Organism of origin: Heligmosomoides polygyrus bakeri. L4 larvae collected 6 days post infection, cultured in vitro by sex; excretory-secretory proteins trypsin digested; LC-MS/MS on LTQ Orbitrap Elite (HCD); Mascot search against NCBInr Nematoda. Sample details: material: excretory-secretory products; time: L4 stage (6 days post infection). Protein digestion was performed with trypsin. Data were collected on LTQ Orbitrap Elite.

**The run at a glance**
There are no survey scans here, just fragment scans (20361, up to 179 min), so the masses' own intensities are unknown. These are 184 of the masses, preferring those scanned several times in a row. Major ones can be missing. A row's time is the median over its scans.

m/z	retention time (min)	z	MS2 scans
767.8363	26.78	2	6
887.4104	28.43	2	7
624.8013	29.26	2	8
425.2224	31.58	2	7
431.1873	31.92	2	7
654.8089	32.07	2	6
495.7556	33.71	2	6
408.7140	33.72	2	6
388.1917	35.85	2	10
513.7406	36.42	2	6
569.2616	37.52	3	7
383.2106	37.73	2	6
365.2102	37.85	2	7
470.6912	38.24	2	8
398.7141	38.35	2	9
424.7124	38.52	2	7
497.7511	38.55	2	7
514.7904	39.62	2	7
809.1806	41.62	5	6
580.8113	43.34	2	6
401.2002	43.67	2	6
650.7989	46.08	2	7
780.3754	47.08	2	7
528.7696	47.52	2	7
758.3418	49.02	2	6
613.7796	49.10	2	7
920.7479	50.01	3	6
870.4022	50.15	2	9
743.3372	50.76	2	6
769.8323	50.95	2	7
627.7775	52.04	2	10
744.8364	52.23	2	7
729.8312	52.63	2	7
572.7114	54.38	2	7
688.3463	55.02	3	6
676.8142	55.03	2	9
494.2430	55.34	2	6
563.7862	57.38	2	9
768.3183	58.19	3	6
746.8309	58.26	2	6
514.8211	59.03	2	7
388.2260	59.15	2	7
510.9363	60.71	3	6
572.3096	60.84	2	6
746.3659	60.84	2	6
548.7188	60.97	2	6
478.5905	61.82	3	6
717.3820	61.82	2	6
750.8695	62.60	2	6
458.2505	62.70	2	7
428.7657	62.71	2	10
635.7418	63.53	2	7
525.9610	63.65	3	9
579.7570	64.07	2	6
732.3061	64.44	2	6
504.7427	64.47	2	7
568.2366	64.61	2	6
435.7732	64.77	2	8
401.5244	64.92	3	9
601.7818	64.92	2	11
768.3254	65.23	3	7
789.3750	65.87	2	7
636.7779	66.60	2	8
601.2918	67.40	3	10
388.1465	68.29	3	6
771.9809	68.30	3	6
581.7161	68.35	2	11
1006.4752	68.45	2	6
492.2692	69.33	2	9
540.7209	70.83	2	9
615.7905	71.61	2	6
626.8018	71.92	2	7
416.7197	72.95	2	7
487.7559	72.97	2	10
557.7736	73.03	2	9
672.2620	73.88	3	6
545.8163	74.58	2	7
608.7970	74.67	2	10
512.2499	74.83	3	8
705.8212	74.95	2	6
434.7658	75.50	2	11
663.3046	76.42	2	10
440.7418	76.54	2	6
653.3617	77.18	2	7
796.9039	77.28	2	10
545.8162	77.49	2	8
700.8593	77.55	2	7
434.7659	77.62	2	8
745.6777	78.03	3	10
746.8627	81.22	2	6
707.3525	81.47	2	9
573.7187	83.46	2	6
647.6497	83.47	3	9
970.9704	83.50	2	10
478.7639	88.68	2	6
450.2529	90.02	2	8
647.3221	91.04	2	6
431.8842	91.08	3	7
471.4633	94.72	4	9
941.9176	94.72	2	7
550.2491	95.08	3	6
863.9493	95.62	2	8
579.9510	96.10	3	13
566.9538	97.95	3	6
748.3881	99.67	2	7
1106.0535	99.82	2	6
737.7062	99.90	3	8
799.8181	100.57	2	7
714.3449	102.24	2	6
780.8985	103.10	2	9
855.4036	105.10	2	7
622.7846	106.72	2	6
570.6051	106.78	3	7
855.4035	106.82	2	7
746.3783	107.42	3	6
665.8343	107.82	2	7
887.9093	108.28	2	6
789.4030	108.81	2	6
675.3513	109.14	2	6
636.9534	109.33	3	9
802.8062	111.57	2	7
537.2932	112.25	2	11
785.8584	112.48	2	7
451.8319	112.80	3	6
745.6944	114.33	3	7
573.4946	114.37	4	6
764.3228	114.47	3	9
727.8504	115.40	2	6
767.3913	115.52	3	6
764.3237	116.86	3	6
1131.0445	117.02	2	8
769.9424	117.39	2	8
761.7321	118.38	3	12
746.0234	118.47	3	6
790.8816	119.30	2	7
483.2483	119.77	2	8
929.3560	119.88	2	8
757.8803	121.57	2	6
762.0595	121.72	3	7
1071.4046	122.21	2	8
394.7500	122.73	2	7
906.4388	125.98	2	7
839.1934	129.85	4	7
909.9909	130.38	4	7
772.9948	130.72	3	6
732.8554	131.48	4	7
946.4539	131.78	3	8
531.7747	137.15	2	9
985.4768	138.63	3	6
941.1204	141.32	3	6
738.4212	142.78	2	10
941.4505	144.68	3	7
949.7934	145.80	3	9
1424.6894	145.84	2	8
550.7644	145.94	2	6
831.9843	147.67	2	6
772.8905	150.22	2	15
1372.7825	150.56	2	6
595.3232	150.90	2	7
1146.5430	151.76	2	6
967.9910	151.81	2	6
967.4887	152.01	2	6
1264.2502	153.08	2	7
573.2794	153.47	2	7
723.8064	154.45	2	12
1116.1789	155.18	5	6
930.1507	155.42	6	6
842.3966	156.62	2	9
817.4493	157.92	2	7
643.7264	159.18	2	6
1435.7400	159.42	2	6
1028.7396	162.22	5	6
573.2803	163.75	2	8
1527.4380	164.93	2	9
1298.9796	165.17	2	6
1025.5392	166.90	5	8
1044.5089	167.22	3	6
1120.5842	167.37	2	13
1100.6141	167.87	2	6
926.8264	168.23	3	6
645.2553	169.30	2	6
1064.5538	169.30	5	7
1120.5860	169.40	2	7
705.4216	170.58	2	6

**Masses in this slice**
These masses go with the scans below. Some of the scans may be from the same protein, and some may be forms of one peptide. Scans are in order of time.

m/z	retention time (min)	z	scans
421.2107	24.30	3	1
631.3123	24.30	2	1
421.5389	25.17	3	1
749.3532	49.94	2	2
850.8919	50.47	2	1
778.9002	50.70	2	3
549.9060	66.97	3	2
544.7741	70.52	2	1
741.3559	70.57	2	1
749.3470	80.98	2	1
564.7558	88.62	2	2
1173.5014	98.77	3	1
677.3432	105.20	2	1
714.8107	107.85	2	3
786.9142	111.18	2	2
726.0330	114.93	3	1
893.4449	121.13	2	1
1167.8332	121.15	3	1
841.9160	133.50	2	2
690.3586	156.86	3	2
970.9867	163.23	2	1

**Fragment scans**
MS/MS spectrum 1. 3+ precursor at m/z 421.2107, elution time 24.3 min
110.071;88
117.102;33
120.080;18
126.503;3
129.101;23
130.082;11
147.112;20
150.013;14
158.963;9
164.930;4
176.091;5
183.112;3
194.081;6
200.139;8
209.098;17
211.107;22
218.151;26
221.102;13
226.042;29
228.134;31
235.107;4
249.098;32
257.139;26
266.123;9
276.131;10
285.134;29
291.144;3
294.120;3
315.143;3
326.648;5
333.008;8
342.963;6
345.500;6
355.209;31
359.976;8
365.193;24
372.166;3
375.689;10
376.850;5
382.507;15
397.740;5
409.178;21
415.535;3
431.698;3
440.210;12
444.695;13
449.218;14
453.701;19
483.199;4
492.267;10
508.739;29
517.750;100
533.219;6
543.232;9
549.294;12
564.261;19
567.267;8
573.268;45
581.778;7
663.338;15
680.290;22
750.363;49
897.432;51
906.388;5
First choice: VQHFSNGHHAK, very strong
Source protein: C-type lectin domain-containing protein (HPBE_LOCUS14505, A0A3P7ZD72)
Assigned peaks:
110.071;88 [imm H]
117.102;33 [?]
120.080;18 [imm F]
126.503;3 [?]
129.101;23 [y1-H2O]
130.082;11 [?]
147.112;20 [y1]
150.013;14 [?]
158.963;9 [?]
164.930;4 [?]
176.091;5 [?]
183.112;3 [?]
194.081;6 [?]
200.139;8 [a2]
209.098;17 [?]
211.107;22 [b2-NH3]
218.151;26 [y2]
221.102;13 [?]
226.042;29 [?]
228.134;31 [b2]
235.107;4 [internal FS]
249.098;32 [?]
257.139;26 [internal HF-CO]
266.123;9 [internal QH]
276.131;10 [?]
285.134;29 [internal HF]
291.144;3 [b5-H2O²⁺]
294.120;3 [?]
315.143;3 [?]
326.648;5 [?]
333.008;8 [?]
342.963;6 [?]
345.500;6 [y9³⁺]
355.209;31 [y3]
359.976;8 [?]
365.193;24 [b3]
372.166;3 [internal HFS]
375.689;10 [y7²⁺]
376.850;5 [?]
382.507;15 [?]
397.740;5 [?]
409.178;21 [?]
415.535;3 [precursor-NH3³⁺]
431.698;3 [?]
440.210;12 [y8-H2O²⁺]
444.695;13 [?]
449.218;14 [y8²⁺]
453.701;19 [?]
483.199;4 [?]
492.267;10 [y4]
508.739;29 [y9-H2O²⁺]
517.750;100 [y9²⁺]
533.219;6 [?]
543.232;9 [?]
549.294;12 [y5]
564.261;19 [?]
567.267;8 [?]
573.268;45 [y10-NH3²⁺]
581.778;7 [y10²⁺]
663.338;15 [y6]
680.290;22 [?]
750.363;49 [y7]
897.432;51 [y8]
906.388;5 [?]

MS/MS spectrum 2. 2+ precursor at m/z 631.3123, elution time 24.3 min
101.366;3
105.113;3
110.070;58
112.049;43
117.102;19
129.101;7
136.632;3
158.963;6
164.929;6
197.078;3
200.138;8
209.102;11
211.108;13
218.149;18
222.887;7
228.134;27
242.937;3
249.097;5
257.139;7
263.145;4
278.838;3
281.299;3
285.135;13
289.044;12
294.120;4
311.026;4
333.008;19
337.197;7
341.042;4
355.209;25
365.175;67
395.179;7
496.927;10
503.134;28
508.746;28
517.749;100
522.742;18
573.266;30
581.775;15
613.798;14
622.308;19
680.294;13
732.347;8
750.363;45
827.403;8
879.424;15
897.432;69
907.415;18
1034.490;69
Same neutral mass as scan 1, at another charge and at about the same time. The peaks in common include that scan's b2, y2, y3, y7, y8, y9²⁺ and y10²⁺.
First choice: VQHFSNGHHAK, very strong
Source protein: C-type lectin domain-containing protein (HPBE_LOCUS14505, A0A3P7ZD72)
Assigned peaks:
101.366;3 [?]
105.113;3 [?]
110.070;58 [imm H]
112.049;43 [?]
117.102;19 [?]
129.101;7 [y1-H2O]
136.632;3 [?]
158.963;6 [?]
164.929;6 [?]
197.078;3 [?]
200.138;8 [a2]
209.102;11 [internal HA]
211.108;13 [b2-NH3]
218.149;18 [y2]
222.887;7 [?]
228.134;27 [b2]
242.937;3 [?]
249.097;5 [?]
257.139;7 [internal HF-CO]
263.145;4 [?]
278.838;3 [?]
281.299;3 [?]
285.135;13 [internal HF]
289.044;12 [?]
294.120;4 [?]
311.026;4 [?]
333.008;19 [?]
337.197;7 [a3]
341.042;4 [?]
355.209;25 [y3]
365.175;67 [?]
395.179;7 [?]
496.927;10 [?]
503.134;28 [?]
508.746;28 [y9-H2O²⁺]
517.749;100 [y9²⁺]
522.742;18 [b9²⁺]
573.266;30 [y10-NH3²⁺]
581.775;15 [y10²⁺]
613.798;14 [?]
622.308;19 [precursor-H2O²⁺]
680.294;13 [?]
732.347;8 [y7-H2O]
750.363;45 [y7]
827.403;8 [?]
879.424;15 [y8-H2O]
897.432;69 [y8]
907.415;18 [b8]
1034.490;69 [y9]

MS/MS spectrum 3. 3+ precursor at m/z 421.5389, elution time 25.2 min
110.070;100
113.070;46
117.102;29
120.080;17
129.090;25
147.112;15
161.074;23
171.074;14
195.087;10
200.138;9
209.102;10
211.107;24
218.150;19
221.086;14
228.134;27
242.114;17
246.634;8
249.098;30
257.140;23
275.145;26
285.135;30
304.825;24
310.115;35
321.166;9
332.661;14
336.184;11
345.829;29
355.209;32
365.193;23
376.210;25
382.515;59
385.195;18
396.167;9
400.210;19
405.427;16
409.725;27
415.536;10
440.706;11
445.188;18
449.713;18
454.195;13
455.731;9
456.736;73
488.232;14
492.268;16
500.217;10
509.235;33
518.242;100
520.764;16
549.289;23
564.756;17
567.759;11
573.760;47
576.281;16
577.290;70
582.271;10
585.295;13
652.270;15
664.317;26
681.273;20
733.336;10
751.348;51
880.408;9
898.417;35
Compared with scan 1, this peptide measures about 0.98 Da heavier. The peaks in common include scan 1's b2, b3, y1, y2, y3, y4 and y5. Shifted by that mass, divided by the ion's charge: scan 1's y6 to 664.317, y7 to 751.348, y8 to 898.417, y8²⁺ to 449.713, y9²⁺ to 518.242.
First choice: VQHFSN(deam)GHHAK, very strong
Source protein: C-type lectin domain-containing protein (HPBE_LOCUS14505, A0A3P7ZD72)
Assigned peaks:
110.070;100 [imm H]
113.070;46 [?]
117.102;29 [?]
120.080;17 [imm F]
129.090;25 [?]
147.112;15 [y1]
161.074;23 [?]
171.074;14 [?]
195.087;10 [internal GH]
200.138;9 [a2]
209.102;10 [internal HA]
211.107;24 [b2-NH3]
218.150;19 [y2]
221.086;14 [?]
228.134;27 [b2]
242.114;17 [?]
246.634;8 [?]
249.098;30 [?]
257.140;23 [internal HF-CO]
275.145;26 [y5²⁺]
285.135;30 [internal HF]
304.825;24 [?]
310.115;35 [internal N(deam)GH]
321.166;9 [?]
332.661;14 [y6²⁺]
336.184;11 [?]
345.829;29 [y9³⁺]
355.209;32 [y3]
365.193;23 [b3]
376.210;25 [?]
382.515;59 [?]
385.195;18 [?]
396.167;9 [?]
400.210;19 [?]
405.427;16 [?]
409.725;27 [?]
415.536;10 [precursor-H2O³⁺]
440.706;11 [y8-H2O²⁺]
445.188;18 [?]
449.713;18 [y8²⁺]
454.195;13 [?]
455.731;9 [?]
456.736;73 [?]
488.232;14 [?]
492.268;16 [y4]
500.217;10 [?]
509.235;33 [y9-H2O²⁺]
518.242;100 [y9²⁺]
520.764;16 [?]
549.289;23 [y5]
564.756;17 [?]
567.759;11 [?]
573.760;47 [y10-NH3²⁺]
576.281;16 [?]
577.290;70 [?]
582.271;10 [y10²⁺]
585.295;13 [?]
652.270;15 [?]
664.317;26 [y6]
681.273;20 [?]
733.336;10 [y7-H2O]
751.348;51 [y7]
880.408;9 [y8-H2O]
898.417;35 [y8]

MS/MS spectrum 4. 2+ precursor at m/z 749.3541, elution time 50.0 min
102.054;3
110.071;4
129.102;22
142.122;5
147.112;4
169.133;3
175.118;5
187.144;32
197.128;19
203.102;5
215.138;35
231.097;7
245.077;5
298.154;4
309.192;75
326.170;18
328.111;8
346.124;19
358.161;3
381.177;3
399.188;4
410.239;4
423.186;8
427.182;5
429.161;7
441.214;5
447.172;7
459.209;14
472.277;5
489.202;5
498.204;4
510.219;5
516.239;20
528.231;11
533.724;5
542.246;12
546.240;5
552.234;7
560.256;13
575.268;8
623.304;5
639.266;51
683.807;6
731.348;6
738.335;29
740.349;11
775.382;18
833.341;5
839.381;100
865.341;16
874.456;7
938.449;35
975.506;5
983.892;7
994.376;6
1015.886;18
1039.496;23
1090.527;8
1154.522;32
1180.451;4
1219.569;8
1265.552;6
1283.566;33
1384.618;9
First choice: LTEDTVTVSEM(ox)EK, very strong
Source protein: C-type lectin domain-containing protein (HPBE_LOCUS14505, A0A3P7ZD72)
Assigned peaks:
102.054;3 [imm E]
110.071;4 [?]
129.102;22 [y1-H2O]
142.122;5 [?]
147.112;4 [y1]
169.133;3 [?]
175.118;5 [?]
187.144;32 [a2]
197.128;19 [b2-H2O]
203.102;5 [internal TE-CO]
215.138;35 [b2]
231.097;7 [internal TE]
245.077;5 [internal ED]
298.154;4 [?]
309.192;75 [?]
326.170;18 [b3-H2O]
328.111;8 [internal TED-H2O]
346.124;19 [internal TED]
358.161;3 [?]
381.177;3 [?]
399.188;4 [?]
410.239;4 [?]
423.186;8 [y3]
427.182;5 [?]
429.161;7 [?]
441.214;5 [?]
447.172;7 [internal TEDT]
459.209;14 [b4]
472.277;5 [?]
489.202;5 [?]
498.204;4 [?]
510.219;5 [?]
516.239;20 [?]
528.231;11 [?]
533.724;5 [?]
542.246;12 [b5-H2O]
546.240;5 [?]
552.234;7 [y4]
560.256;13 [b5]
575.268;8 [y5-CH4SO]
623.304;5 [?]
639.266;51 [y5]
683.807;6 [y12-H2O²⁺]
731.348;6 [?]
738.335;29 [y6]
740.349;11 [precursor-H2O²⁺]
775.382;18 [y7-CH4SO]
833.341;5 [?]
839.381;100 [y7]
865.341;16 [?]
874.456;7 [y8-CH4SO]
938.449;35 [y8]
975.506;5 [?]
983.892;7 [?]
994.376;6 [?]
1015.886;18 [?]
1039.496;23 [y9]
1090.527;8 [y10-CH4SO]
1154.522;32 [y10]
1180.451;4 [?]
1219.569;8 [y11-CH4SO]
1265.552;6 [y11-H2O]
1283.566;33 [y11]
1384.618;9 [y12]

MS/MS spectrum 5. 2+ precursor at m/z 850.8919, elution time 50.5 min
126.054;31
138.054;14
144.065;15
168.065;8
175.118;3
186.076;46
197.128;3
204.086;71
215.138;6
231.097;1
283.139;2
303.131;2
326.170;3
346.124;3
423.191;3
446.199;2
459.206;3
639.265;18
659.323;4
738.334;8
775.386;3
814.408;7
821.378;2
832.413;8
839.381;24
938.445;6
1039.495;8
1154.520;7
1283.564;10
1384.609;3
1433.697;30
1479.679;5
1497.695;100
First choice: LTEDTVTVSEM(ox)EK plus O-linked sugar of composition HexNAc1 (+203.079 Da), site not determined, strong
Source protein: C-type lectin domain-containing protein (HPBE_LOCUS14505, A0A3P7ZD72)
Assigned peaks:
126.054;31 [?]
138.054;14 [oxonium HexNAc fragment]
144.065;15 [oxonium HexNAc fragment]
168.065;8 [oxonium HexNAc-2H2O]
175.118;3 [?]
186.076;46 [oxonium HexNAc-H2O]
197.128;3 [b2-H2O]
204.086;71 [oxonium HexNAc]
215.138;6 [b2]
231.097;1 [internal TE]
283.139;2 [?]
303.131;2 [?]
326.170;3 [b3-H2O]
346.124;3 [internal TED]
423.191;3 [y3]
446.199;2 [?]
459.206;3 [b4]
639.265;18 [y5]
659.323;4 [b6]
738.334;8 [y6]
775.386;3 [y7-CH4SO]
814.408;7 [?]
821.378;2 [y7-H2O]
832.413;8 [?]
839.381;24 [y7]
938.445;6 [y8]
1039.495;8 [y9]
1154.520;7 [y10]
1283.564;10 [y11]
1384.609;3 [y12]
1433.697;30 [?]
1479.679;5 [?]
1497.695;100 [Y0]

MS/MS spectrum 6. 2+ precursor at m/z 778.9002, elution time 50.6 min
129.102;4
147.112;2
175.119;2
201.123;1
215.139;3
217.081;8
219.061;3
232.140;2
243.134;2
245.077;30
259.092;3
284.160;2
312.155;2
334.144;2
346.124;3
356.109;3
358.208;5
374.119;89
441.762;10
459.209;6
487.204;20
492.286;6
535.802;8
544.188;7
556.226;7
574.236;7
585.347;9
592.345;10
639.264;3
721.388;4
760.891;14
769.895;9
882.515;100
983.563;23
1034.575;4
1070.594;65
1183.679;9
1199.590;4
First choice: DEEISTPTVARPNK, very strong
Source protein: C-type lectin domain-containing protein (HPBE_LOCUS14505, A0A3P7ZD72)
Assigned peaks:
129.102;4 [y1-H2O]
147.112;2 [y1]
175.119;2 [?]
201.123;1 [internal IS]
215.139;3 [internal EI-CO]
217.081;8 [a2]
219.061;3 [?]
232.140;2 [?]
243.134;2 [internal EI]
245.077;30 [b2]
259.092;3 [internal EE]
284.160;2 [?]
312.155;2 [?]
334.144;2 [?]
346.124;3 [a3]
356.109;3 [b3-H2O]
358.208;5 [y3]
374.119;89 [b3]
441.762;10 [y8²⁺]
459.209;6 [a4]
487.204;20 [b4]
492.286;6 [y9²⁺]
535.802;8 [y10²⁺]
544.188;7 [?]
556.226;7 [b5-H2O]
574.236;7 [b5]
585.347;9 [y5]
592.345;10 [y11²⁺]
639.264;3 [?]
721.388;4 [y13²⁺]
760.891;14 [?]
769.895;9 [precursor-H2O²⁺]
882.515;100 [y8]
983.563;23 [y9]
1034.575;4 [?]
1070.594;65 [y10]
1183.679;9 [y11]
1199.590;4 [b11]

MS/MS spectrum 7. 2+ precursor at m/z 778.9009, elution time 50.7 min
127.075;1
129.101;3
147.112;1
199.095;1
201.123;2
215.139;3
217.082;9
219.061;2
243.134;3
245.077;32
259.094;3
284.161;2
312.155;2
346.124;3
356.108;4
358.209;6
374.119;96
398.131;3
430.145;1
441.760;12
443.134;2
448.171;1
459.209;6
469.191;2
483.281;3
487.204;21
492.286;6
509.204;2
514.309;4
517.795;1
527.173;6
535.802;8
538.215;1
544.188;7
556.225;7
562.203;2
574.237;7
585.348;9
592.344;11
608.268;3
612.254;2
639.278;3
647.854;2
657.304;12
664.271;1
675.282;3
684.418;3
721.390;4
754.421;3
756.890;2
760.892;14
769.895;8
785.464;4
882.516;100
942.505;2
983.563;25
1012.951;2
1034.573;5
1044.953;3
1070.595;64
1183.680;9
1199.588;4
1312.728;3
Same precursor as scan 6 and at about the same time. Shared peaks include scan 6's y8²⁺, y9, y9²⁺, y10, y10²⁺, y11, y11²⁺ and y13²⁺.
First choice: DEEISTPTVARPNK, very strong
Source protein: C-type lectin domain-containing protein (HPBE_LOCUS14505, A0A3P7ZD72)
Assigned peaks:
127.075;1 [?]
129.101;3 [y1-H2O]
147.112;1 [y1]
199.095;1 [?]
201.123;2 [internal IS]
215.139;3 [internal EI-CO]
217.082;9 [a2]
219.061;2 [?]
243.134;3 [internal EI]
245.077;32 [b2]
259.094;3 [internal EE]
284.161;2 [?]
312.155;2 [?]
346.124;3 [a3]
356.108;4 [b3-H2O]
358.209;6 [y3]
374.119;96 [b3]
398.131;3 [?]
430.145;1 [?]
441.760;12 [y8²⁺]
443.134;2 [?]
448.171;1 [?]
459.209;6 [a4]
469.191;2 [b4-H2O]
483.281;3 [y9-H2O²⁺]
487.204;21 [b4]
492.286;6 [y9²⁺]
509.204;2 [?]
514.309;4 [y4]
517.795;1 [?]
527.173;6 [?]
535.802;8 [y10²⁺]
538.215;1 [?]
544.188;7 [?]
556.225;7 [b5-H2O]
562.203;2 [?]
574.237;7 [b5]
585.348;9 [y5]
592.344;11 [y11²⁺]
608.268;3 [?]
612.254;2 [?]
639.278;3 [?]
647.854;2 [y12-H2O²⁺]
657.304;12 [?]
664.271;1 [?]
675.282;3 [b6]
684.418;3 [y6]
721.390;4 [y13²⁺]
754.421;3 [?]
756.890;2 [?]
760.892;14 [?]
769.895;8 [precursor-H2O²⁺]
785.464;4 [y7]
882.516;100 [y8]
942.505;2 [?]
983.563;25 [y9]
1012.951;2 [?]
1034.573;5 [?]
1044.953;3 [?]
1070.595;64 [y10]
1183.680;9 [y11]
1199.588;4 [b11]
1312.728;3 [y12]

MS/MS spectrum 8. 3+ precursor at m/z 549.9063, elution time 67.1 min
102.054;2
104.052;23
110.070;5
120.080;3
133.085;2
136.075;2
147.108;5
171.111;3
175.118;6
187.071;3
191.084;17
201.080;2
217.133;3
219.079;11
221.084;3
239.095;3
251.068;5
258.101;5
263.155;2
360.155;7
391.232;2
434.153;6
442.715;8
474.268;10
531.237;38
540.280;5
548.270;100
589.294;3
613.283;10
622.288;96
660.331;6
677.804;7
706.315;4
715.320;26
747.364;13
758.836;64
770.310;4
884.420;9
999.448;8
First choice: MSGEPFDHSADGLER, very strong
Source protein: C-type lectin domain-containing protein (HPBE_LOCUS14505, A0A3P7ZD72)
Assigned peaks:
102.054;2 [imm E]
104.052;23 [imm M]
110.070;5 [imm H]
120.080;3 [imm F]
133.085;2 [?]
136.075;2 [?]
147.108;5 [?]
171.111;3 [internal GL]
175.118;6 [y1]
187.071;3 [internal GE]
191.084;17 [a2]
201.080;2 [?]
217.133;3 [?]
219.079;11 [b2]
221.084;3 [?]
239.095;3 [?]
251.068;5 [?]
258.101;5 [?]
263.155;2 [?]
360.155;7 [internal PFD]
391.232;2 [?]
434.153;6 [?]
442.715;8 [y8²⁺]
474.268;10 [y4]
531.237;38 [?]
540.280;5 [?]
548.270;100 [?]
589.294;3 [y5]
613.283;10 [y11-H2O²⁺]
622.288;96 [y11²⁺]
660.331;6 [y6]
677.804;7 [y12-H2O²⁺]
706.315;4 [y13-H2O²⁺]
715.320;26 [y13²⁺]
747.364;13 [y7]
758.836;64 [y14²⁺]
770.310;4 [?]
884.420;9 [y8]
999.448;8 [y9]

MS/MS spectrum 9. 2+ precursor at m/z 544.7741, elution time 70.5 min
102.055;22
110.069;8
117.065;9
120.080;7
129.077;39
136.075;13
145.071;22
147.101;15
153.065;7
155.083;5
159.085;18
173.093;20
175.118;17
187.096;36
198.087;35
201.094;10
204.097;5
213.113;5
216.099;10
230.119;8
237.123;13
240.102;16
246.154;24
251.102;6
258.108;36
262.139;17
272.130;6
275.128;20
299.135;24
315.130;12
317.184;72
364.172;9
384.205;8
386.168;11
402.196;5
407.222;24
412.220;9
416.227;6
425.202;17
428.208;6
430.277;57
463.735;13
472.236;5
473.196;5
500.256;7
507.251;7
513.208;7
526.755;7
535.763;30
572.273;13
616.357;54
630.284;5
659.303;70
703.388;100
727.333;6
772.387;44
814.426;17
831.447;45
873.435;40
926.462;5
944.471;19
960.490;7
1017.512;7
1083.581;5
First choice: AGEQSWLAAR, strong
Source protein: C-type lectin domain-containing protein (HPBE_LOCUS14505, A0A3P7ZD72)
Assigned peaks:
102.055;22 [imm E]
110.069;8 [?]
117.065;9 [?]
120.080;7 [?]
129.077;39 [?]
136.075;13 [?]
145.071;22 [?]
147.101;15 [?]
153.065;7 [?]
155.083;5 [?]
159.085;18 [?]
173.093;20 [?]
175.118;17 [y1]
187.096;36 [?]
198.087;35 [?]
201.094;10 [?]
204.097;5 [?]
213.113;5 [?]
216.099;10 [?]
230.119;8 [?]
237.123;13 [?]
240.102;16 [?]
246.154;24 [y2]
251.102;6 [?]
258.108;36 [b3]
262.139;17 [?]
272.130;6 [?]
275.128;20 [?]
299.135;24 [?]
315.130;12 [internal GEQ]
317.184;72 [?]
364.172;9 [?]
384.205;8 [?]
386.168;11 [b4]
402.196;5 [?]
407.222;24 [y7-H2O²⁺]
412.220;9 [?]
416.227;6 [y7²⁺]
425.202;17 [?]
428.208;6 [?]
430.277;57 [y4]
463.735;13 [?]
472.236;5 [y8-NH3²⁺]
473.196;5 [b5]
500.256;7 [y9-H2O²⁺]
507.251;7 [?]
513.208;7 [?]
526.755;7 [?]
535.763;30 [?]
572.273;13 [?]
616.357;54 [y5]
630.284;5 [?]
659.303;70 [?]
703.388;100 [y6]
727.333;6 [?]
772.387;44 [?]
814.426;17 [y7-NH3]
831.447;45 [y7]
873.435;40 [?]
926.462;5 [?]
944.471;19 [?]
960.490;7 [y8]
1017.512;7 [y9]
1083.581;5 [?]

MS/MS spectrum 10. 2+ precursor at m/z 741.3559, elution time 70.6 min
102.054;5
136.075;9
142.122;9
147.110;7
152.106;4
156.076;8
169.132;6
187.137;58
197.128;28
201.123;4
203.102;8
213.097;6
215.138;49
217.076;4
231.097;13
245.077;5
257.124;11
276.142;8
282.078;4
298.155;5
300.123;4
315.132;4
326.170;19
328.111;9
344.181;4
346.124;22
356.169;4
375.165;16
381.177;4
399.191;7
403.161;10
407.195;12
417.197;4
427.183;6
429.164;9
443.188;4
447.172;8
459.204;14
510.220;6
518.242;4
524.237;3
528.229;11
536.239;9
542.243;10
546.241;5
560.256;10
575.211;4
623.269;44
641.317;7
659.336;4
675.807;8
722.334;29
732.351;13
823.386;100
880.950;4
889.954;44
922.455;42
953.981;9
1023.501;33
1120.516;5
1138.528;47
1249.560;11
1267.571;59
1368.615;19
Compared with scan 4, this peptide measures about 16.00 Da lighter. Shared peaks include that scan's b2, b4, b5 and y1. Moved by the same mass: scan 4's y3 to 407.195, y4 to 536.239, y5 to 623.269, y6 to 722.334, y7 to 823.386.
First choice: LTEDTVTVSEMEK, very strong
Source protein: C-type lectin domain-containing protein (HPBE_LOCUS14505, A0A3P7ZD72)
Assigned peaks:
102.054;5 [imm E]
136.075;9 [?]
142.122;9 [?]
147.110;7 [y1]
152.106;4 [?]
156.076;8 [?]
169.132;6 [?]
187.137;58 [?]
197.128;28 [b2-H2O]
201.123;4 [internal TV]
203.102;8 [internal TE-CO]
213.097;6 [?]
215.138;49 [b2]
217.076;4 [?]
231.097;13 [internal TE]
245.077;5 [internal ED]
257.124;11 [?]
276.142;8 [?]
282.078;4 [?]
298.155;5 [?]
300.123;4 [?]
315.132;4 [?]
326.170;19 [b3-H2O]
328.111;9 [internal TED-H2O]
344.181;4 [b3]
346.124;22 [internal TED]
356.169;4 [?]
375.165;16 [?]
381.177;4 [?]
399.191;7 [?]
403.161;10 [?]
407.195;12 [y3]
417.197;4 [internal DTVT]
427.183;6 [?]
429.164;9 [?]
443.188;4 [?]
447.172;8 [internal TEDT]
459.204;14 [b4]
510.220;6 [?]
518.242;4 [?]
524.237;3 [?]
528.229;11 [?]
536.239;9 [y4]
542.243;10 [b5-H2O]
546.241;5 [?]
560.256;10 [b5]
575.211;4 [?]
623.269;44 [y5]
641.317;7 [b6-H2O]
659.336;4 [?]
675.807;8 [y12-H2O²⁺]
722.334;29 [y6]
732.351;13 [precursor-H2O²⁺]
823.386;100 [y7]
880.950;4 [?]
889.954;44 [?]
922.455;42 [y8]
953.981;9 [?]
1023.501;33 [y9]
1120.516;5 [y10-H2O]
1138.528;47 [y10]
1249.560;11 [y11-H2O]
1267.571;59 [y11]
1368.615;19 [y12]

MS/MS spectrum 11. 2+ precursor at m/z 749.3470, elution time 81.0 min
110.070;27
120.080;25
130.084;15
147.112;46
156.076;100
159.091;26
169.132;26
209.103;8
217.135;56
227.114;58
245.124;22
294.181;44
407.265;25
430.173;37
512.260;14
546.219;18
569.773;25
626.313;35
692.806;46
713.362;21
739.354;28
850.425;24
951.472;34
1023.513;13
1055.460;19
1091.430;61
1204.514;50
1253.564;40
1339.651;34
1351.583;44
First choice: LMDDSEREDLFK, strong
Source protein: C-type lectin domain-containing protein (HPBE_LOCUS14505, A0A3P7ZD72)
Assigned peaks:
110.070;27 [?]
120.080;25 [imm F]
130.084;15 [y1-NH3]
147.112;46 [y1]
156.076;100 [?]
159.091;26 [?]
169.132;26 [?]
209.103;8 [?]
217.135;56 [a2]
227.114;58 [?]
245.124;22 [?]
294.181;44 [y2]
407.265;25 [y3]
430.173;37 [?]
512.260;14 [y8²⁺]
546.219;18 [b9²⁺]
569.773;25 [y9²⁺]
626.313;35 [?]
692.806;46 [y11²⁺]
713.362;21 [?]
739.354;28 [?]
850.425;24 [?]
951.472;34 [?]
1023.513;13 [y8]
1055.460;19 [?]
1091.430;61 [b9]
1204.514;50 [b10]
1253.564;40 [y10]
1339.651;34 [?]
1351.583;44 [b11]

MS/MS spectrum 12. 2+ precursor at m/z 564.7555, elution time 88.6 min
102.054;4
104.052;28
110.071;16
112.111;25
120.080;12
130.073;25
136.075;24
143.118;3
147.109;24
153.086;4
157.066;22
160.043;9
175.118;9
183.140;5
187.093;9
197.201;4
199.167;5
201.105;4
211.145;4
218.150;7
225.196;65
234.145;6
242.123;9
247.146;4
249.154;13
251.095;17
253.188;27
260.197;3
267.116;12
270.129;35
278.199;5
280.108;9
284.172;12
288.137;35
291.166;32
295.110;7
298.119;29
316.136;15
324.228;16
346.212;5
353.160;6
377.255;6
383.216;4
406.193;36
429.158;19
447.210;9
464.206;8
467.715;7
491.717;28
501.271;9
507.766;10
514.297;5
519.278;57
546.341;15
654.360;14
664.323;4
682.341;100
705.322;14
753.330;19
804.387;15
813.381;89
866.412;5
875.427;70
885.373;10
First choice: EWMYLDGSK, very strong
Source protein: C-type lectin domain-containing protein (HPBE_LOCUS14505, A0A3P7ZD72)
Assigned peaks:
102.054;4 [a1]
104.052;28 [imm M]
110.071;16 [?]
112.111;25 [?]
120.080;12 [?]
130.073;25 [?]
136.075;24 [imm Y]
143.118;3 [?]
147.109;24 [?]
153.086;4 [?]
157.066;22 [?]
160.043;9 [?]
175.118;9 [?]
183.140;5 [?]
187.093;9 [?]
197.201;4 [?]
199.167;5 [?]
201.105;4 [?]
211.145;4 [?]
218.150;7 [?]
225.196;65 [?]
234.145;6 [y2]
242.123;9 [?]
247.146;4 [?]
249.154;13 [?]
251.095;17 [?]
253.188;27 [?]
260.197;3 [?]
267.116;12 [internal MY-CO]
270.129;35 [?]
278.199;5 [?]
280.108;9 [?]
284.172;12 [?]
288.137;35 [a2]
291.166;32 [y3]
295.110;7 [internal MY]
298.119;29 [b2-H2O]
316.136;15 [?]
324.228;16 [?]
346.212;5 [?]
353.160;6 [?]
377.255;6 [?]
383.216;4 [?]
406.193;36 [y4]
429.158;19 [b3-H2O]
447.210;9 [?]
464.206;8 [?]
467.715;7 [?]
491.717;28 [y8-NH3²⁺]
501.271;9 [y5-H2O]
507.766;10 [?]
514.297;5 [?]
519.278;57 [y5]
546.341;15 [?]
654.360;14 [?]
664.323;4 [?]
682.341;100 [y6]
705.322;14 [?]
753.330;19 [?]
804.387;15 [?]
813.381;89 [y7]
866.412;5 [?]
875.427;70 [?]
885.373;10 [?]

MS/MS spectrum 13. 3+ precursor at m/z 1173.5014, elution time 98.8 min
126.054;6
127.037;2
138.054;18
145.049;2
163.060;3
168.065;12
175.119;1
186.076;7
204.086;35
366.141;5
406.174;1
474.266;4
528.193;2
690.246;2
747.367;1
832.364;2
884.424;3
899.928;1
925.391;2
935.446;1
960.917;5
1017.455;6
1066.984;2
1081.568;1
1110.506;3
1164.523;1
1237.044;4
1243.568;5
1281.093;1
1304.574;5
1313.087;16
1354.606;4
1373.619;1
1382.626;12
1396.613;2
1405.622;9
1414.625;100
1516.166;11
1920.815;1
First choice: YN(HexNAc2Hex3)QSVIAWM(ox)SGEPFDHSADGLER at M+1, strong
Source protein: C-type lectin domain-containing protein (HPBE_LOCUS14505, A0A3P7ZD72)
Assigned peaks:
126.054;6 [?]
127.037;2 [?]
138.054;18 [oxonium HexNAc fragment]
145.049;2 [?]
163.060;3 [?]
168.065;12 [oxonium HexNAc-2H2O]
175.119;1 [y1]
186.076;7 [oxonium HexNAc-H2O]
204.086;35 [oxonium HexNAc]
366.141;5 [oxonium HexHexNAc]
406.174;1 [b3]
474.266;4 [y4]
528.193;2 [oxonium Hex2HexNAc]
690.246;2 [?]
747.367;1 [y7]
832.364;2 [y15²⁺]
884.424;3 [y8]
899.928;1 [?]
925.391;2 [y16²⁺]
935.446;1 [?]
960.917;5 [y17²⁺]
1017.455;6 [y18²⁺]
1066.984;2 [y19²⁺]
1081.568;1 [?]
1110.506;3 [y20²⁺]
1164.523;1 [?]
1237.044;4 [?]
1243.568;5 [y11]
1281.093;1 [?]
1304.574;5 [?]
1313.087;16 [Y0²⁺]
1354.606;4 [y12-H2O]
1373.619;1 [?]
1382.626;12 [b12]
1396.613;2 [?]
1405.622;9 [?]
1414.625;100 [Y1²⁺]
1516.166;11 [Y2²⁺]
1920.815;1 [y17]

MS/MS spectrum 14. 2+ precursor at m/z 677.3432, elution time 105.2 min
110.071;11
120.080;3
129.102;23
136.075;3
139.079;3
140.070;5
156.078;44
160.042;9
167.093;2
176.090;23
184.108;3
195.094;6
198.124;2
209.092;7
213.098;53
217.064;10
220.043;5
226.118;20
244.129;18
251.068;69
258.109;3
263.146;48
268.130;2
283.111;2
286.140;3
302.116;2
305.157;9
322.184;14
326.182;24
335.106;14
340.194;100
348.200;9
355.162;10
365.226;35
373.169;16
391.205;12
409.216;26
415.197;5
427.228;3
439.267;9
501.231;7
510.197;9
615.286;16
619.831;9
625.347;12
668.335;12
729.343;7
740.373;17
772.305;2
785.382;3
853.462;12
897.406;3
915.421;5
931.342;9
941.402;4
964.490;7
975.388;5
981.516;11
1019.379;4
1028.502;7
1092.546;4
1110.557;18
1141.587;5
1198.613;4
First choice: DKEQIDWLLGH, very strong
Source protein: C-type lectin domain-containing protein (HPBE_LOCUS14505, A0A3P7ZD72)
Assigned peaks:
110.071;11 [imm H]
120.080;3 [?]
129.102;23 [?]
136.075;3 [?]
139.079;3 [?]
140.070;5 [?]
156.078;44 [y1]
160.042;9 [?]
167.093;2 [?]
176.090;23 [?]
184.108;3 [?]
195.094;6 [?]
198.124;2 [?]
209.092;7 [?]
213.098;53 [y2]
217.064;10 [?]
220.043;5 [?]
226.118;20 [b2-H2O]
244.129;18 [b2]
251.068;69 [?]
258.109;3 [internal EQ]
263.146;48 [?]
268.130;2 [?]
283.111;2 [?]
286.140;3 [?]
302.116;2 [internal DW]
305.157;9 [?]
322.184;14 [?]
326.182;24 [y3]
335.106;14 [?]
340.194;100 [?]
348.200;9 [?]
355.162;10 [b3-H2O]
365.226;35 [?]
373.169;16 [b3]
391.205;12 [?]
409.216;26 [?]
415.197;5 [internal IDW]
427.228;3 [y7²⁺]
439.267;9 [y4]
501.231;7 [b4]
510.197;9 [?]
615.286;16 [?]
619.831;9 [y10²⁺]
625.347;12 [y5]
668.335;12 [precursor-H2O²⁺]
729.343;7 [b6]
740.373;17 [y6]
772.305;2 [?]
785.382;3 [?]
853.462;12 [y7]
897.406;3 [b7-H2O]
915.421;5 [b7]
931.342;9 [?]
941.402;4 [?]
964.490;7 [y8-NH3]
975.388;5 [?]
981.516;11 [y8]
1019.379;4 [?]
1028.502;7 [b8]
1092.546;4 [y9-H2O]
1110.557;18 [y9]
1141.587;5 [b9]
1198.613;4 [b10]

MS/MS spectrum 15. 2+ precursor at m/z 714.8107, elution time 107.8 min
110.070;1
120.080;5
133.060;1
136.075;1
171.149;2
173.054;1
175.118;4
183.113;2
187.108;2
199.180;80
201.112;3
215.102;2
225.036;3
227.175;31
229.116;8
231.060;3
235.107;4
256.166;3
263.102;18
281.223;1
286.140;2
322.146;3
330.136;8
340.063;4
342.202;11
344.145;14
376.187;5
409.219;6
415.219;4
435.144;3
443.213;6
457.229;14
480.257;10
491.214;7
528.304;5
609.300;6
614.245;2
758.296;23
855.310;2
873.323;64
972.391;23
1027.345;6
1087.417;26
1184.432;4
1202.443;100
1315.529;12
First choice: LLDDVDC(mmts)EASFR, very strong
Source protein: C-type lectin domain-containing protein (HPBE_LOCUS14505, A0A3P7ZD72)
Assigned peaks:
110.070;1 [?]
120.080;5 [imm F]
133.060;1 [?]
136.075;1 [?]
171.149;2 [?]
173.054;1 [?]
175.118;4 [y1]
183.113;2 [?]
187.108;2 [internal DV-CO]
199.180;80 [a2]
201.112;3 [?]
215.102;2 [internal DV]
225.036;3 [?]
227.175;31 [b2]
229.116;8 [?]
231.060;3 [internal DD]
235.107;4 [internal SF]
256.166;3 [?]
263.102;18 [?]
281.223;1 [?]
286.140;2 [?]
322.146;3 [?]
330.136;8 [?]
340.063;4 [?]
342.202;11 [b3]
344.145;14 [internal LDD]
376.187;5 [?]
409.219;6 [y3]
415.219;4 [?]
435.144;3 [?]
443.213;6 [internal LDDV]
457.229;14 [b4]
480.257;10 [y4]
491.214;7 [?]
528.304;5 [?]
609.300;6 [y5]
614.245;2 [?]
758.296;23 [y6]
855.310;2 [y7-H2O]
873.323;64 [y7]
972.391;23 [y8]
1027.345;6 [?]
1087.417;26 [y9]
1184.432;4 [y10-H2O]
1202.443;100 [y10]
1315.529;12 [y11]

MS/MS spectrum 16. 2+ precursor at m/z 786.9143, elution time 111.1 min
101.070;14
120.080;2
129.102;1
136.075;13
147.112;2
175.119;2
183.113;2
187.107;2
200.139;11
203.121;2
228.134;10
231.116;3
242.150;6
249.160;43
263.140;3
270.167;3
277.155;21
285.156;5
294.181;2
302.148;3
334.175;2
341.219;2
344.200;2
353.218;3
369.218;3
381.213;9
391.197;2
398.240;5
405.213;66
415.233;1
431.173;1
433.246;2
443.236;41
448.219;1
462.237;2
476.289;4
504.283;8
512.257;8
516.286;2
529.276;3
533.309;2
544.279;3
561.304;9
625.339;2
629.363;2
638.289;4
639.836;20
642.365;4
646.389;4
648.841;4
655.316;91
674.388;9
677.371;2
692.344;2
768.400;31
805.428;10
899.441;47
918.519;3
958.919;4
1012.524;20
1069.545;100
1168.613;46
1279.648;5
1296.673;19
First choice: YIQVGLMIPDGPNR, very strong
Source protein: C-type lectin domain-containing protein (HPBE_LOCUS14505, A0A3P7ZD72)
Assigned peaks:
101.070;14 [imm Q]
120.080;2 [?]
129.102;1 [?]
136.075;13 [imm Y]
147.112;2 [?]
175.119;2 [y1]
183.113;2 [?]
187.107;2 [?]
200.139;11 [internal QV-CO]
203.121;2 [?]
228.134;10 [internal QV]
231.116;3 [?]
242.150;6 [internal IQ]
249.160;43 [a2]
263.140;3 [?]
270.167;3 [?]
277.155;21 [b2]
285.156;5 [internal QVG]
294.181;2 [?]
302.148;3 [?]
334.175;2 [?]
341.219;2 [internal IQV]
344.200;2 [?]
353.218;3 [?]
369.218;3 [?]
381.213;9 [?]
391.197;2 [?]
398.240;5 [internal IQVG]
405.213;66 [b3]
415.233;1 [?]
431.173;1 [?]
433.246;2 [?]
443.236;41 [y4]
448.219;1 [?]
462.237;2 [?]
476.289;4 [a4]
504.283;8 [b4]
512.257;8 [?]
516.286;2 [?]
529.276;3 [?]
533.309;2 [a5]
544.279;3 [b5-NH3]
561.304;9 [b5]
625.339;2 [?]
629.363;2 [?]
638.289;4 [y6-NH3]
639.836;20 [y12-H2O²⁺]
642.365;4 [?]
646.389;4 [a6]
648.841;4 [y12²⁺]
655.316;91 [y6]
674.388;9 [b6]
677.371;2 [?]
692.344;2 [?]
768.400;31 [y7]
805.428;10 [b7]
899.441;47 [y8]
918.519;3 [b8]
958.919;4 [?]
1012.524;20 [y9]
1069.545;100 [y10]
1168.613;46 [y11]
1279.648;5 [y12-NH3]
1296.673;19 [y12]

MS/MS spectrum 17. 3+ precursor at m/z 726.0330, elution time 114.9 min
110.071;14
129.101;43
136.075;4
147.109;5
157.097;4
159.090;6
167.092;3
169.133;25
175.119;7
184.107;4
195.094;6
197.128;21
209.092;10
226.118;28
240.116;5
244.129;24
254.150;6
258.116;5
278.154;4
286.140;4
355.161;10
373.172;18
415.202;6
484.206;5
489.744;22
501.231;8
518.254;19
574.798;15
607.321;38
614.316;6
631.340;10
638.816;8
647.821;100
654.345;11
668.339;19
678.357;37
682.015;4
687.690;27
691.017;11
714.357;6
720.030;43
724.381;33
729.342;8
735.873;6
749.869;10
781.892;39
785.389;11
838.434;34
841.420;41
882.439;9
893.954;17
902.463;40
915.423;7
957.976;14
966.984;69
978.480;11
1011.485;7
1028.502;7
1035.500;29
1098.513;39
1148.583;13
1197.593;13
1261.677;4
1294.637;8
Relative to scan 14, this peptide measures about 822.41 Da heavier. Recurring here: that scan's b2, b3, b4, b6, b7 and b8. Moved by the same mass, divided by the ion's charge: that scan's y1 to 978.480 (y8 here), y2 to 1035.500 (y9 here), y3 to 1148.583 (y10 here), y4 to 1261.677 (y11 here), y7²⁺ to 838.434 (y14²⁺ here).
First choice: DKEQIDWLLGHYAPTYAR, very strong
Source protein: C-type lectin domain-containing protein (HPBE_LOCUS14505, A0A3P7ZD72)
Assigned peaks:
110.071;14 [imm H]
129.101;43 [?]
136.075;4 [imm Y]
147.109;5 [?]
157.097;4 [?]
159.090;6 [imm W]
167.092;3 [?]
169.133;25 [?]
175.119;7 [y1]
184.107;4 [?]
195.094;6 [?]
197.128;21 [?]
209.092;10 [?]
226.118;28 [b2-H2O]
240.116;5 [?]
244.129;24 [b2]
254.150;6 [?]
258.116;5 [?]
278.154;4 [?]
286.140;4 [?]
355.161;10 [b3-H2O]
373.172;18 [b3]
415.202;6 [?]
484.206;5 [b4-NH3]
489.744;22 [y8²⁺]
501.231;8 [b4]
518.254;19 [y9²⁺]
574.798;15 [y10²⁺]
607.321;38 [y5]
614.316;6 [b5]
631.340;10 [y11²⁺]
638.816;8 [?]
647.821;100 [?]
654.345;11 [?]
668.339;19 [b11²⁺]
678.357;37 [y6]
682.015;4 [?]
687.690;27 [y17³⁺]
691.017;11 [?]
714.357;6 [?]
720.030;43 [precursor-H2O³⁺]
724.381;33 [y12²⁺]
729.342;8 [b6]
735.873;6 [?]
749.869;10 [b12²⁺]
781.892;39 [y13²⁺]
785.389;11 [b13²⁺]
838.434;34 [y14²⁺]
841.420;41 [y7]
882.439;9 [?]
893.954;17 [y15-NH3²⁺]
902.463;40 [y15²⁺]
915.423;7 [b7]
957.976;14 [y16-H2O²⁺]
966.984;69 [y16²⁺]
978.480;11 [y8]
1011.485;7 [b8-NH3]
1028.502;7 [b8]
1035.500;29 [y9]
1098.513;39 [?]
1148.583;13 [y10]
1197.593;13 [?]
1261.677;4 [y11]
1294.637;8 [?]

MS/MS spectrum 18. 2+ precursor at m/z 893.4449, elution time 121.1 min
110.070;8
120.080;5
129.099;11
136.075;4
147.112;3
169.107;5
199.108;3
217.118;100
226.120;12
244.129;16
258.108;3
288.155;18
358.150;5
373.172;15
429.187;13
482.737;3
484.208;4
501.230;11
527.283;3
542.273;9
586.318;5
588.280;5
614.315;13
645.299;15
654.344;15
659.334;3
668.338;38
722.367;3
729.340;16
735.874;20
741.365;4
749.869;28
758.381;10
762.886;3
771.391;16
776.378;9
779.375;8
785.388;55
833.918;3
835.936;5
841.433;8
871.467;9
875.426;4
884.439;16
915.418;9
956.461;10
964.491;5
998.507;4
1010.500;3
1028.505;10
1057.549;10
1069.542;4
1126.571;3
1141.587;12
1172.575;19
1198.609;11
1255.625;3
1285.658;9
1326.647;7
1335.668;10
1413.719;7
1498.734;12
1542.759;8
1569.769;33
Compared with scan 17, the neutral mass is about 390.20 Da lighter. Shared peaks include that scan's b4, b5, b6, b7, b8, b11²⁺, b12²⁺ and b13²⁺. Shifted by that mass: that scan's y5 to 217.118 (y2 here), y6 to 288.155 (y3 here), y8 to 588.280 (y5 here), y9 to 645.299 (y6 here), y10 to 758.381 (y7 here).
First choice: DKEQIDWLLGHYAPT, very strong
Source protein: C-type lectin domain-containing protein (HPBE_LOCUS14505, A0A3P7ZD72)
Assigned peaks:
110.070;8 [imm H]
120.080;5 [?]
129.099;11 [?]
136.075;4 [imm Y]
147.112;3 [?]
169.107;5 [?]
199.108;3 [y2-H2O]
217.118;100 [y2]
226.120;12 [b2-H2O]
244.129;16 [b2]
258.108;3 [internal EQ]
288.155;18 [y3]
358.150;5 [internal GHY]
373.172;15 [b3]
429.187;13 [internal GHYA]
482.737;3 [?]
484.208;4 [b4-NH3]
501.230;11 [b4]
527.283;3 [?]
542.273;9 [?]
586.318;5 [a5]
588.280;5 [y5]
614.315;13 [b5]
645.299;15 [y6]
654.344;15 [?]
659.334;3 [b11-H2O²⁺]
668.338;38 [b11²⁺]
722.367;3 [?]
729.340;16 [b6]
735.874;20 [?]
741.365;4 [?]
749.869;28 [b12²⁺]
758.381;10 [y7]
762.886;3 [?]
771.391;16 [?]
776.378;9 [b13-H2O²⁺]
779.375;8 [?]
785.388;55 [b13²⁺]
833.918;3 [b14²⁺]
835.936;5 [y14²⁺]
841.433;8 [?]
871.467;9 [y8]
875.426;4 [?]
884.439;16 [precursor-H2O²⁺]
915.418;9 [b7]
956.461;10 [?]
964.491;5 [?]
998.507;4 [?]
1010.500;3 [b8-H2O]
1028.505;10 [b8]
1057.549;10 [y9]
1069.542;4 [?]
1126.571;3 [?]
1141.587;12 [b9]
1172.575;19 [y10]
1198.609;11 [b10]
1255.625;3 [?]
1285.658;9 [y11]
1326.647;7 [?]
1335.668;10 [b11]
1413.719;7 [y12]
1498.734;12 [b12]
1542.759;8 [y13]
1569.769;33 [b13]

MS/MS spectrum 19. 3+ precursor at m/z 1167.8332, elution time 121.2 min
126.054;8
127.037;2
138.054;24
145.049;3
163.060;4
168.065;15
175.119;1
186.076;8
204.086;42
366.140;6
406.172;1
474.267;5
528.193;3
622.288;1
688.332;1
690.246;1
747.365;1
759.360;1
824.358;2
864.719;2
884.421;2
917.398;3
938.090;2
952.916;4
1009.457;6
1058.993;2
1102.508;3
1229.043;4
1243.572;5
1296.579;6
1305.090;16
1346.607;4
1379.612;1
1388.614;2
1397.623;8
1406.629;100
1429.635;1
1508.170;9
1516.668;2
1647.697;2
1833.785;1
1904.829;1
First choice: YN(HexNAc2Hex3)QSVIAWMSGEPFDHSADGLER, strong
Source protein: C-type lectin domain-containing protein (HPBE_LOCUS14505, A0A3P7ZD72)
Assigned peaks:
126.054;8 [?]
127.037;2 [?]
138.054;24 [oxonium HexNAc fragment]
145.049;3 [?]
163.060;4 [?]
168.065;15 [oxonium HexNAc-2H2O]
175.119;1 [y1]
186.076;8 [oxonium HexNAc-H2O]
204.086;42 [oxonium HexNAc]
366.140;6 [oxonium HexHexNAc]
406.172;1 [b3]
474.267;5 [y4]
528.193;3 [oxonium Hex2HexNAc]
622.288;1 [y11²⁺]
688.332;1 [b6-NH3]
690.246;1 [?]
747.365;1 [y7]
759.360;1 [b7-NH3]
824.358;2 [y15²⁺]
864.719;2 [?]
884.421;2 [y8]
917.398;3 [y16²⁺]
938.090;2 [Y1³⁺]
952.916;4 [y17²⁺]
1009.457;6 [y18²⁺]
1058.993;2 [y19²⁺]
1102.508;3 [y20²⁺]
1229.043;4 [?]
1243.572;5 [y11]
1296.579;6 [?]
1305.090;16 [Y0²⁺]
1346.607;4 [?]
1379.612;1 [?]
1388.614;2 [?]
1397.623;8 [?]
1406.629;100 [Y1²⁺]
1429.635;1 [y13]
1508.170;9 [Y2²⁺]
1516.668;2 [y14]
1647.697;2 [y15]
1833.785;1 [y16]
1904.829;1 [y17]

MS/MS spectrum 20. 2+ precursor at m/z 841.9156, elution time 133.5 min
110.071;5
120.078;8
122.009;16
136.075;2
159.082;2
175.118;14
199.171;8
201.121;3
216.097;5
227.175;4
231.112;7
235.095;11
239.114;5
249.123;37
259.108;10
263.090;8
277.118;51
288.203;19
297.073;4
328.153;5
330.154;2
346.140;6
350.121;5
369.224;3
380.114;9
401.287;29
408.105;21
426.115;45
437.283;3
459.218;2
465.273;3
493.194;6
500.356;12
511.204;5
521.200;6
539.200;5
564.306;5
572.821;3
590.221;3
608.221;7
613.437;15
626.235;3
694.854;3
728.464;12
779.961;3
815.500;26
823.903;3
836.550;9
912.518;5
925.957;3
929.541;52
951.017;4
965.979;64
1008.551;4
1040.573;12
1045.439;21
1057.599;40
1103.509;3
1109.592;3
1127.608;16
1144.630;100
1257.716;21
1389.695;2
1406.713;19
First choice: EFC(mmts)LSQNSDLVILR, very strong
Source protein: C-type lectin domain-containing protein (HPBE_LOCUS14505, A0A3P7ZD72)
Assigned peaks:
110.071;5 [?]
120.078;8 [imm F]
122.009;16 [?]
136.075;2 [?]
159.082;2 [?]
175.118;14 [y1]
199.171;8 [?]
201.121;3 [internal LS]
216.097;5 [internal SQ]
227.175;4 [internal IL]
231.112;7 [?]
235.095;11 [internal C(mmts)L-CO]
239.114;5 [?]
249.123;37 [a2]
259.108;10 [b2-H2O]
263.090;8 [internal C(mmts)L]
277.118;51 [b2]
288.203;19 [y2]
297.073;4 [internal FC(mmts)]
328.153;5 [?]
330.154;2 [?]
346.140;6 [?]
350.121;5 [internal C(mmts)LS]
369.224;3 [?]
380.114;9 [?]
401.287;29 [y3]
408.105;21 [b3-H2O]
426.115;45 [b3]
437.283;3 [?]
459.218;2 [?]
465.273;3 [y8²⁺]
493.194;6 [?]
500.356;12 [y4]
511.204;5 [a4]
521.200;6 [?]
539.200;5 [b4]
564.306;5 [y10-NH3²⁺]
572.821;3 [y10²⁺]
590.221;3 [?]
608.221;7 [b5-H2O]
613.437;15 [y5]
626.235;3 [b5]
694.854;3 [y12-H2O²⁺]
728.464;12 [y6]
779.961;3 [?]
815.500;26 [y7]
823.903;3 [?]
836.550;9 [?]
912.518;5 [y8-NH3]
925.957;3 [?]
929.541;52 [y8]
951.017;4 [?]
965.979;64 [?]
1008.551;4 [?]
1040.573;12 [y9-NH3]
1045.439;21 [?]
1057.599;40 [y9]
1103.509;3 [?]
1109.592;3 [?]
1127.608;16 [y10-NH3]
1144.630;100 [y10]
1257.716;21 [y11]
1389.695;2 [y12-NH3]
1406.713;19 [y12]

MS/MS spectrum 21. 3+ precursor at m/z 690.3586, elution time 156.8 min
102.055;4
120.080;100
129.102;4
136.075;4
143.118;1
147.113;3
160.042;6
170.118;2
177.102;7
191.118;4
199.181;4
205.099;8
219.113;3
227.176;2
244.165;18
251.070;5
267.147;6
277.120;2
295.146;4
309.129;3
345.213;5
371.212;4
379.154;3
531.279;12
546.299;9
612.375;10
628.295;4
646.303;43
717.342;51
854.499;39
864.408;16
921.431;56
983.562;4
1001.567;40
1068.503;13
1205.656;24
First choice: KLEQLLEFFGFAN(deam)GETPK, very strong
Source protein: C-type lectin domain-containing protein (HPBE_LOCUS14505, A0A3P7ZD72)
Assigned peaks:
102.055;4 [imm E]
120.080;100 [imm F]
129.102;4 [y1-H2O]
136.075;4 [?]
143.118;1 [?]
147.113;3 [y1]
160.042;6 [?]
170.118;2 [?]
177.102;7 [internal FG-CO]
191.118;4 [internal FA-CO]
199.181;4 [internal LL-CO]
205.099;8 [internal FG]
219.113;3 [internal FA]
227.176;2 [internal LL]
244.165;18 [y2]
251.070;5 [?]
267.147;6 [internal FF-CO]
277.120;2 [internal EF]
295.146;4 [internal FF]
309.129;3 [?]
345.213;5 [y3]
371.212;4 [?]
379.154;3 [?]
531.279;12 [y5]
546.299;9 [?]
612.375;10 [b5]
628.295;4 [y6-H2O]
646.303;43 [y6]
717.342;51 [y7]
854.499;39 [b7]
864.408;16 [y8]
921.431;56 [y9]
983.562;4 [b8-H2O]
1001.567;40 [b8]
1068.503;13 [y10]
1205.656;24 [b10]

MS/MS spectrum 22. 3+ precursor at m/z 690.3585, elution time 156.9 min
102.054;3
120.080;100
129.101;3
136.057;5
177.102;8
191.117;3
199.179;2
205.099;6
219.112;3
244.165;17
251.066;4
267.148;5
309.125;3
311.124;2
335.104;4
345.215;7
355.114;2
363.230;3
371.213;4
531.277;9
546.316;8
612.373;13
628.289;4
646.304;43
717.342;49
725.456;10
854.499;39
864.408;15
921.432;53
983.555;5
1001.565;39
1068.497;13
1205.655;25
The same precursor as scan 21 and at about the same time. The peaks in common include that scan's y2, y3, y5, y6, y7, y8, y9 and y10.
First choice: KLEQLLEFFGFAN(deam)GETPK, very strong
Source protein: C-type lectin domain-containing protein (HPBE_LOCUS14505, A0A3P7ZD72)
Assigned peaks:
102.054;3 [imm E]
120.080;100 [imm F]
129.101;3 [y1-H2O]
136.057;5 [?]
177.102;8 [internal FG-CO]
191.117;3 [internal FA-CO]
199.179;2 [?]
205.099;6 [internal FG]
219.112;3 [internal FA]
244.165;17 [y2]
251.066;4 [?]
267.148;5 [?]
309.125;3 [?]
311.124;2 [?]
335.104;4 [?]
345.215;7 [y3]
355.114;2 [?]
363.230;3 [b6²⁺]
371.213;4 [?]
531.277;9 [y5]
546.316;8 [?]
612.373;13 [b5]
628.289;4 [y6-H2O]
646.304;43 [y6]
717.342;49 [y7]
725.456;10 [b6]
854.499;39 [b7]
864.408;15 [y8]
921.432;53 [y9]
983.555;5 [b8-H2O]
1001.565;39 [b8]
1068.497;13 [y10]
1205.655;25 [b10]

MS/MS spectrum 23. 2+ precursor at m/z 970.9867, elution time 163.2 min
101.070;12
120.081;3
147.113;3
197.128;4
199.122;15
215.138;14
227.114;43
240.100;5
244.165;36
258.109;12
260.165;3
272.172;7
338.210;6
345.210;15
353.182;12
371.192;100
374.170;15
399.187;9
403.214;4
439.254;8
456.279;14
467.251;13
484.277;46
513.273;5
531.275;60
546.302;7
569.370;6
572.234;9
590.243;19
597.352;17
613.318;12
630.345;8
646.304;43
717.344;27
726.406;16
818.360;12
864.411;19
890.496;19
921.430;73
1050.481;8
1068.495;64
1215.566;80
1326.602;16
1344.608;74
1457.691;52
Against scan 22, the neutral mass is about 128.09 Da lighter. Shared peaks include scan 22's y2, y3, y5, y6, y7, y8, y9 and y10. Shifted by that mass: that scan's b5 to 484.277 (b4 here), b6 to 597.352 (b5 here), b7 to 726.406 (b6 here).
First choice: LEQLLEFFGFAN(deam)GETPK, very strong
Source protein: C-type lectin domain-containing protein (HPBE_LOCUS14505, A0A3P7ZD72)
Assigned peaks:
101.070;12 [imm Q]
120.081;3 [imm F]
147.113;3 [y1]
197.128;4 [?]
199.122;15 [?]
215.138;14 [a2]
227.114;43 [?]
240.100;5 [internal EQ-H2O]
244.165;36 [y2]
258.109;12 [internal EQ]
260.165;3 [?]
272.172;7 [?]
338.210;6 [?]
345.210;15 [y3]
353.182;12 [b3-H2O]
371.192;100 [b3]
374.170;15 [?]
399.187;9 [?]
403.214;4 [?]
439.254;8 [?]
456.279;14 [a4]
467.251;13 [b4-NH3]
484.277;46 [b4]
513.273;5 [y5-H2O]
531.275;60 [y5]
546.302;7 [?]
569.370;6 [?]
572.234;9 [?]
590.243;19 [?]
597.352;17 [b5]
613.318;12 [?]
630.345;8 [?]
646.304;43 [y6]
717.344;27 [y7]
726.406;16 [b6]
818.360;12 [?]
864.411;19 [y8]
890.496;19 [?]
921.430;73 [y9]
1050.481;8 [y10-H2O]
1068.495;64 [y10]
1215.566;80 [y11]
1326.602;16 [y12-H2O]
1344.608;74 [y12]
1457.691;52 [y13]

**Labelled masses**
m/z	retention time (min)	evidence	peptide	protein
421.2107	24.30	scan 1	VQHFSNGHHAK	C-type lectin domain-containing protein (A0A3P7ZD72)
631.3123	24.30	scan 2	VQHFSNGHHAK	C-type lectin domain-containing protein (A0A3P7ZD72)
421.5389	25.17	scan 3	VQHFSN(deam)GHHAK	C-type lectin domain-containing protein (A0A3P7ZD72)
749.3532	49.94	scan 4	LTEDTVTVSEM(ox)EK	C-type lectin domain-containing protein (A0A3P7ZD72)
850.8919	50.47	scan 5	LTEDTVTVSEM(ox)EK + O-linked sugar of composition HexNAc1 (+203.079 Da) (site open)	C-type lectin domain-containing protein (A0A3P7ZD72)
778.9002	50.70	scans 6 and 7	DEEISTPTVARPNK	C-type lectin domain-containing protein (A0A3P7ZD72)
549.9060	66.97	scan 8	MSGEPFDHSADGLER	C-type lectin domain-containing protein (A0A3P7ZD72)
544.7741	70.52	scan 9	AGEQSWLAAR	C-type lectin domain-containing protein (A0A3P7ZD72)
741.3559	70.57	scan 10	LTEDTVTVSEMEK	C-type lectin domain-containing protein (A0A3P7ZD72)
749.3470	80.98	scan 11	LMDDSEREDLFK	C-type lectin domain-containing protein (A0A3P7ZD72)
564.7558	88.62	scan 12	EWMYLDGSK	C-type lectin domain-containing protein (A0A3P7ZD72)
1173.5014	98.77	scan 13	YN(HexNAc2Hex3)QSVIAWM(ox)SGEPFDHSADGLER at M+1	C-type lectin domain-containing protein (A0A3P7ZD72)
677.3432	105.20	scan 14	DKEQIDWLLGH	C-type lectin domain-containing protein (A0A3P7ZD72)
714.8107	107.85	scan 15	LLDDVDC(mmts)EASFR	C-type lectin domain-containing protein (A0A3P7ZD72)
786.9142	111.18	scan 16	YIQVGLMIPDGPNR	C-type lectin domain-containing protein (A0A3P7ZD72)
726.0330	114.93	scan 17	DKEQIDWLLGHYAPTYAR	C-type lectin domain-containing protein (A0A3P7ZD72)
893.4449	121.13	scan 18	DKEQIDWLLGHYAPT	C-type lectin domain-containing protein (A0A3P7ZD72)
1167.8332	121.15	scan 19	YN(HexNAc2Hex3)QSVIAWMSGEPFDHSADGLER	C-type lectin domain-containing protein (A0A3P7ZD72)
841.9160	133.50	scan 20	EFC(mmts)LSQNSDLVILR	C-type lectin domain-containing protein (A0A3P7ZD72)
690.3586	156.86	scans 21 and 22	KLEQLLEFFGFAN(deam)GETPK	C-type lectin domain-containing protein (A0A3P7ZD72)
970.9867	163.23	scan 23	LEQLLEFFGFAN(deam)GETPK	C-type lectin domain-containing protein (A0A3P7ZD72)

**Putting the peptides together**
- Scans 1, 2, 3, 4, 5, 6, 7, 8, 9, 10, 11, 12, 13, 14, 15, 16, 17, 18, 19, 20, 21, 22 and 23: 16 peptides of C-type lectin domain-containing protein (HPBE_LOCUS14505, A0A3P7ZD72). These scans cover residues 100-124, 139-180, 185-230, 240-251, 280-297, 598-610 and 748-759 of its 1166 residues.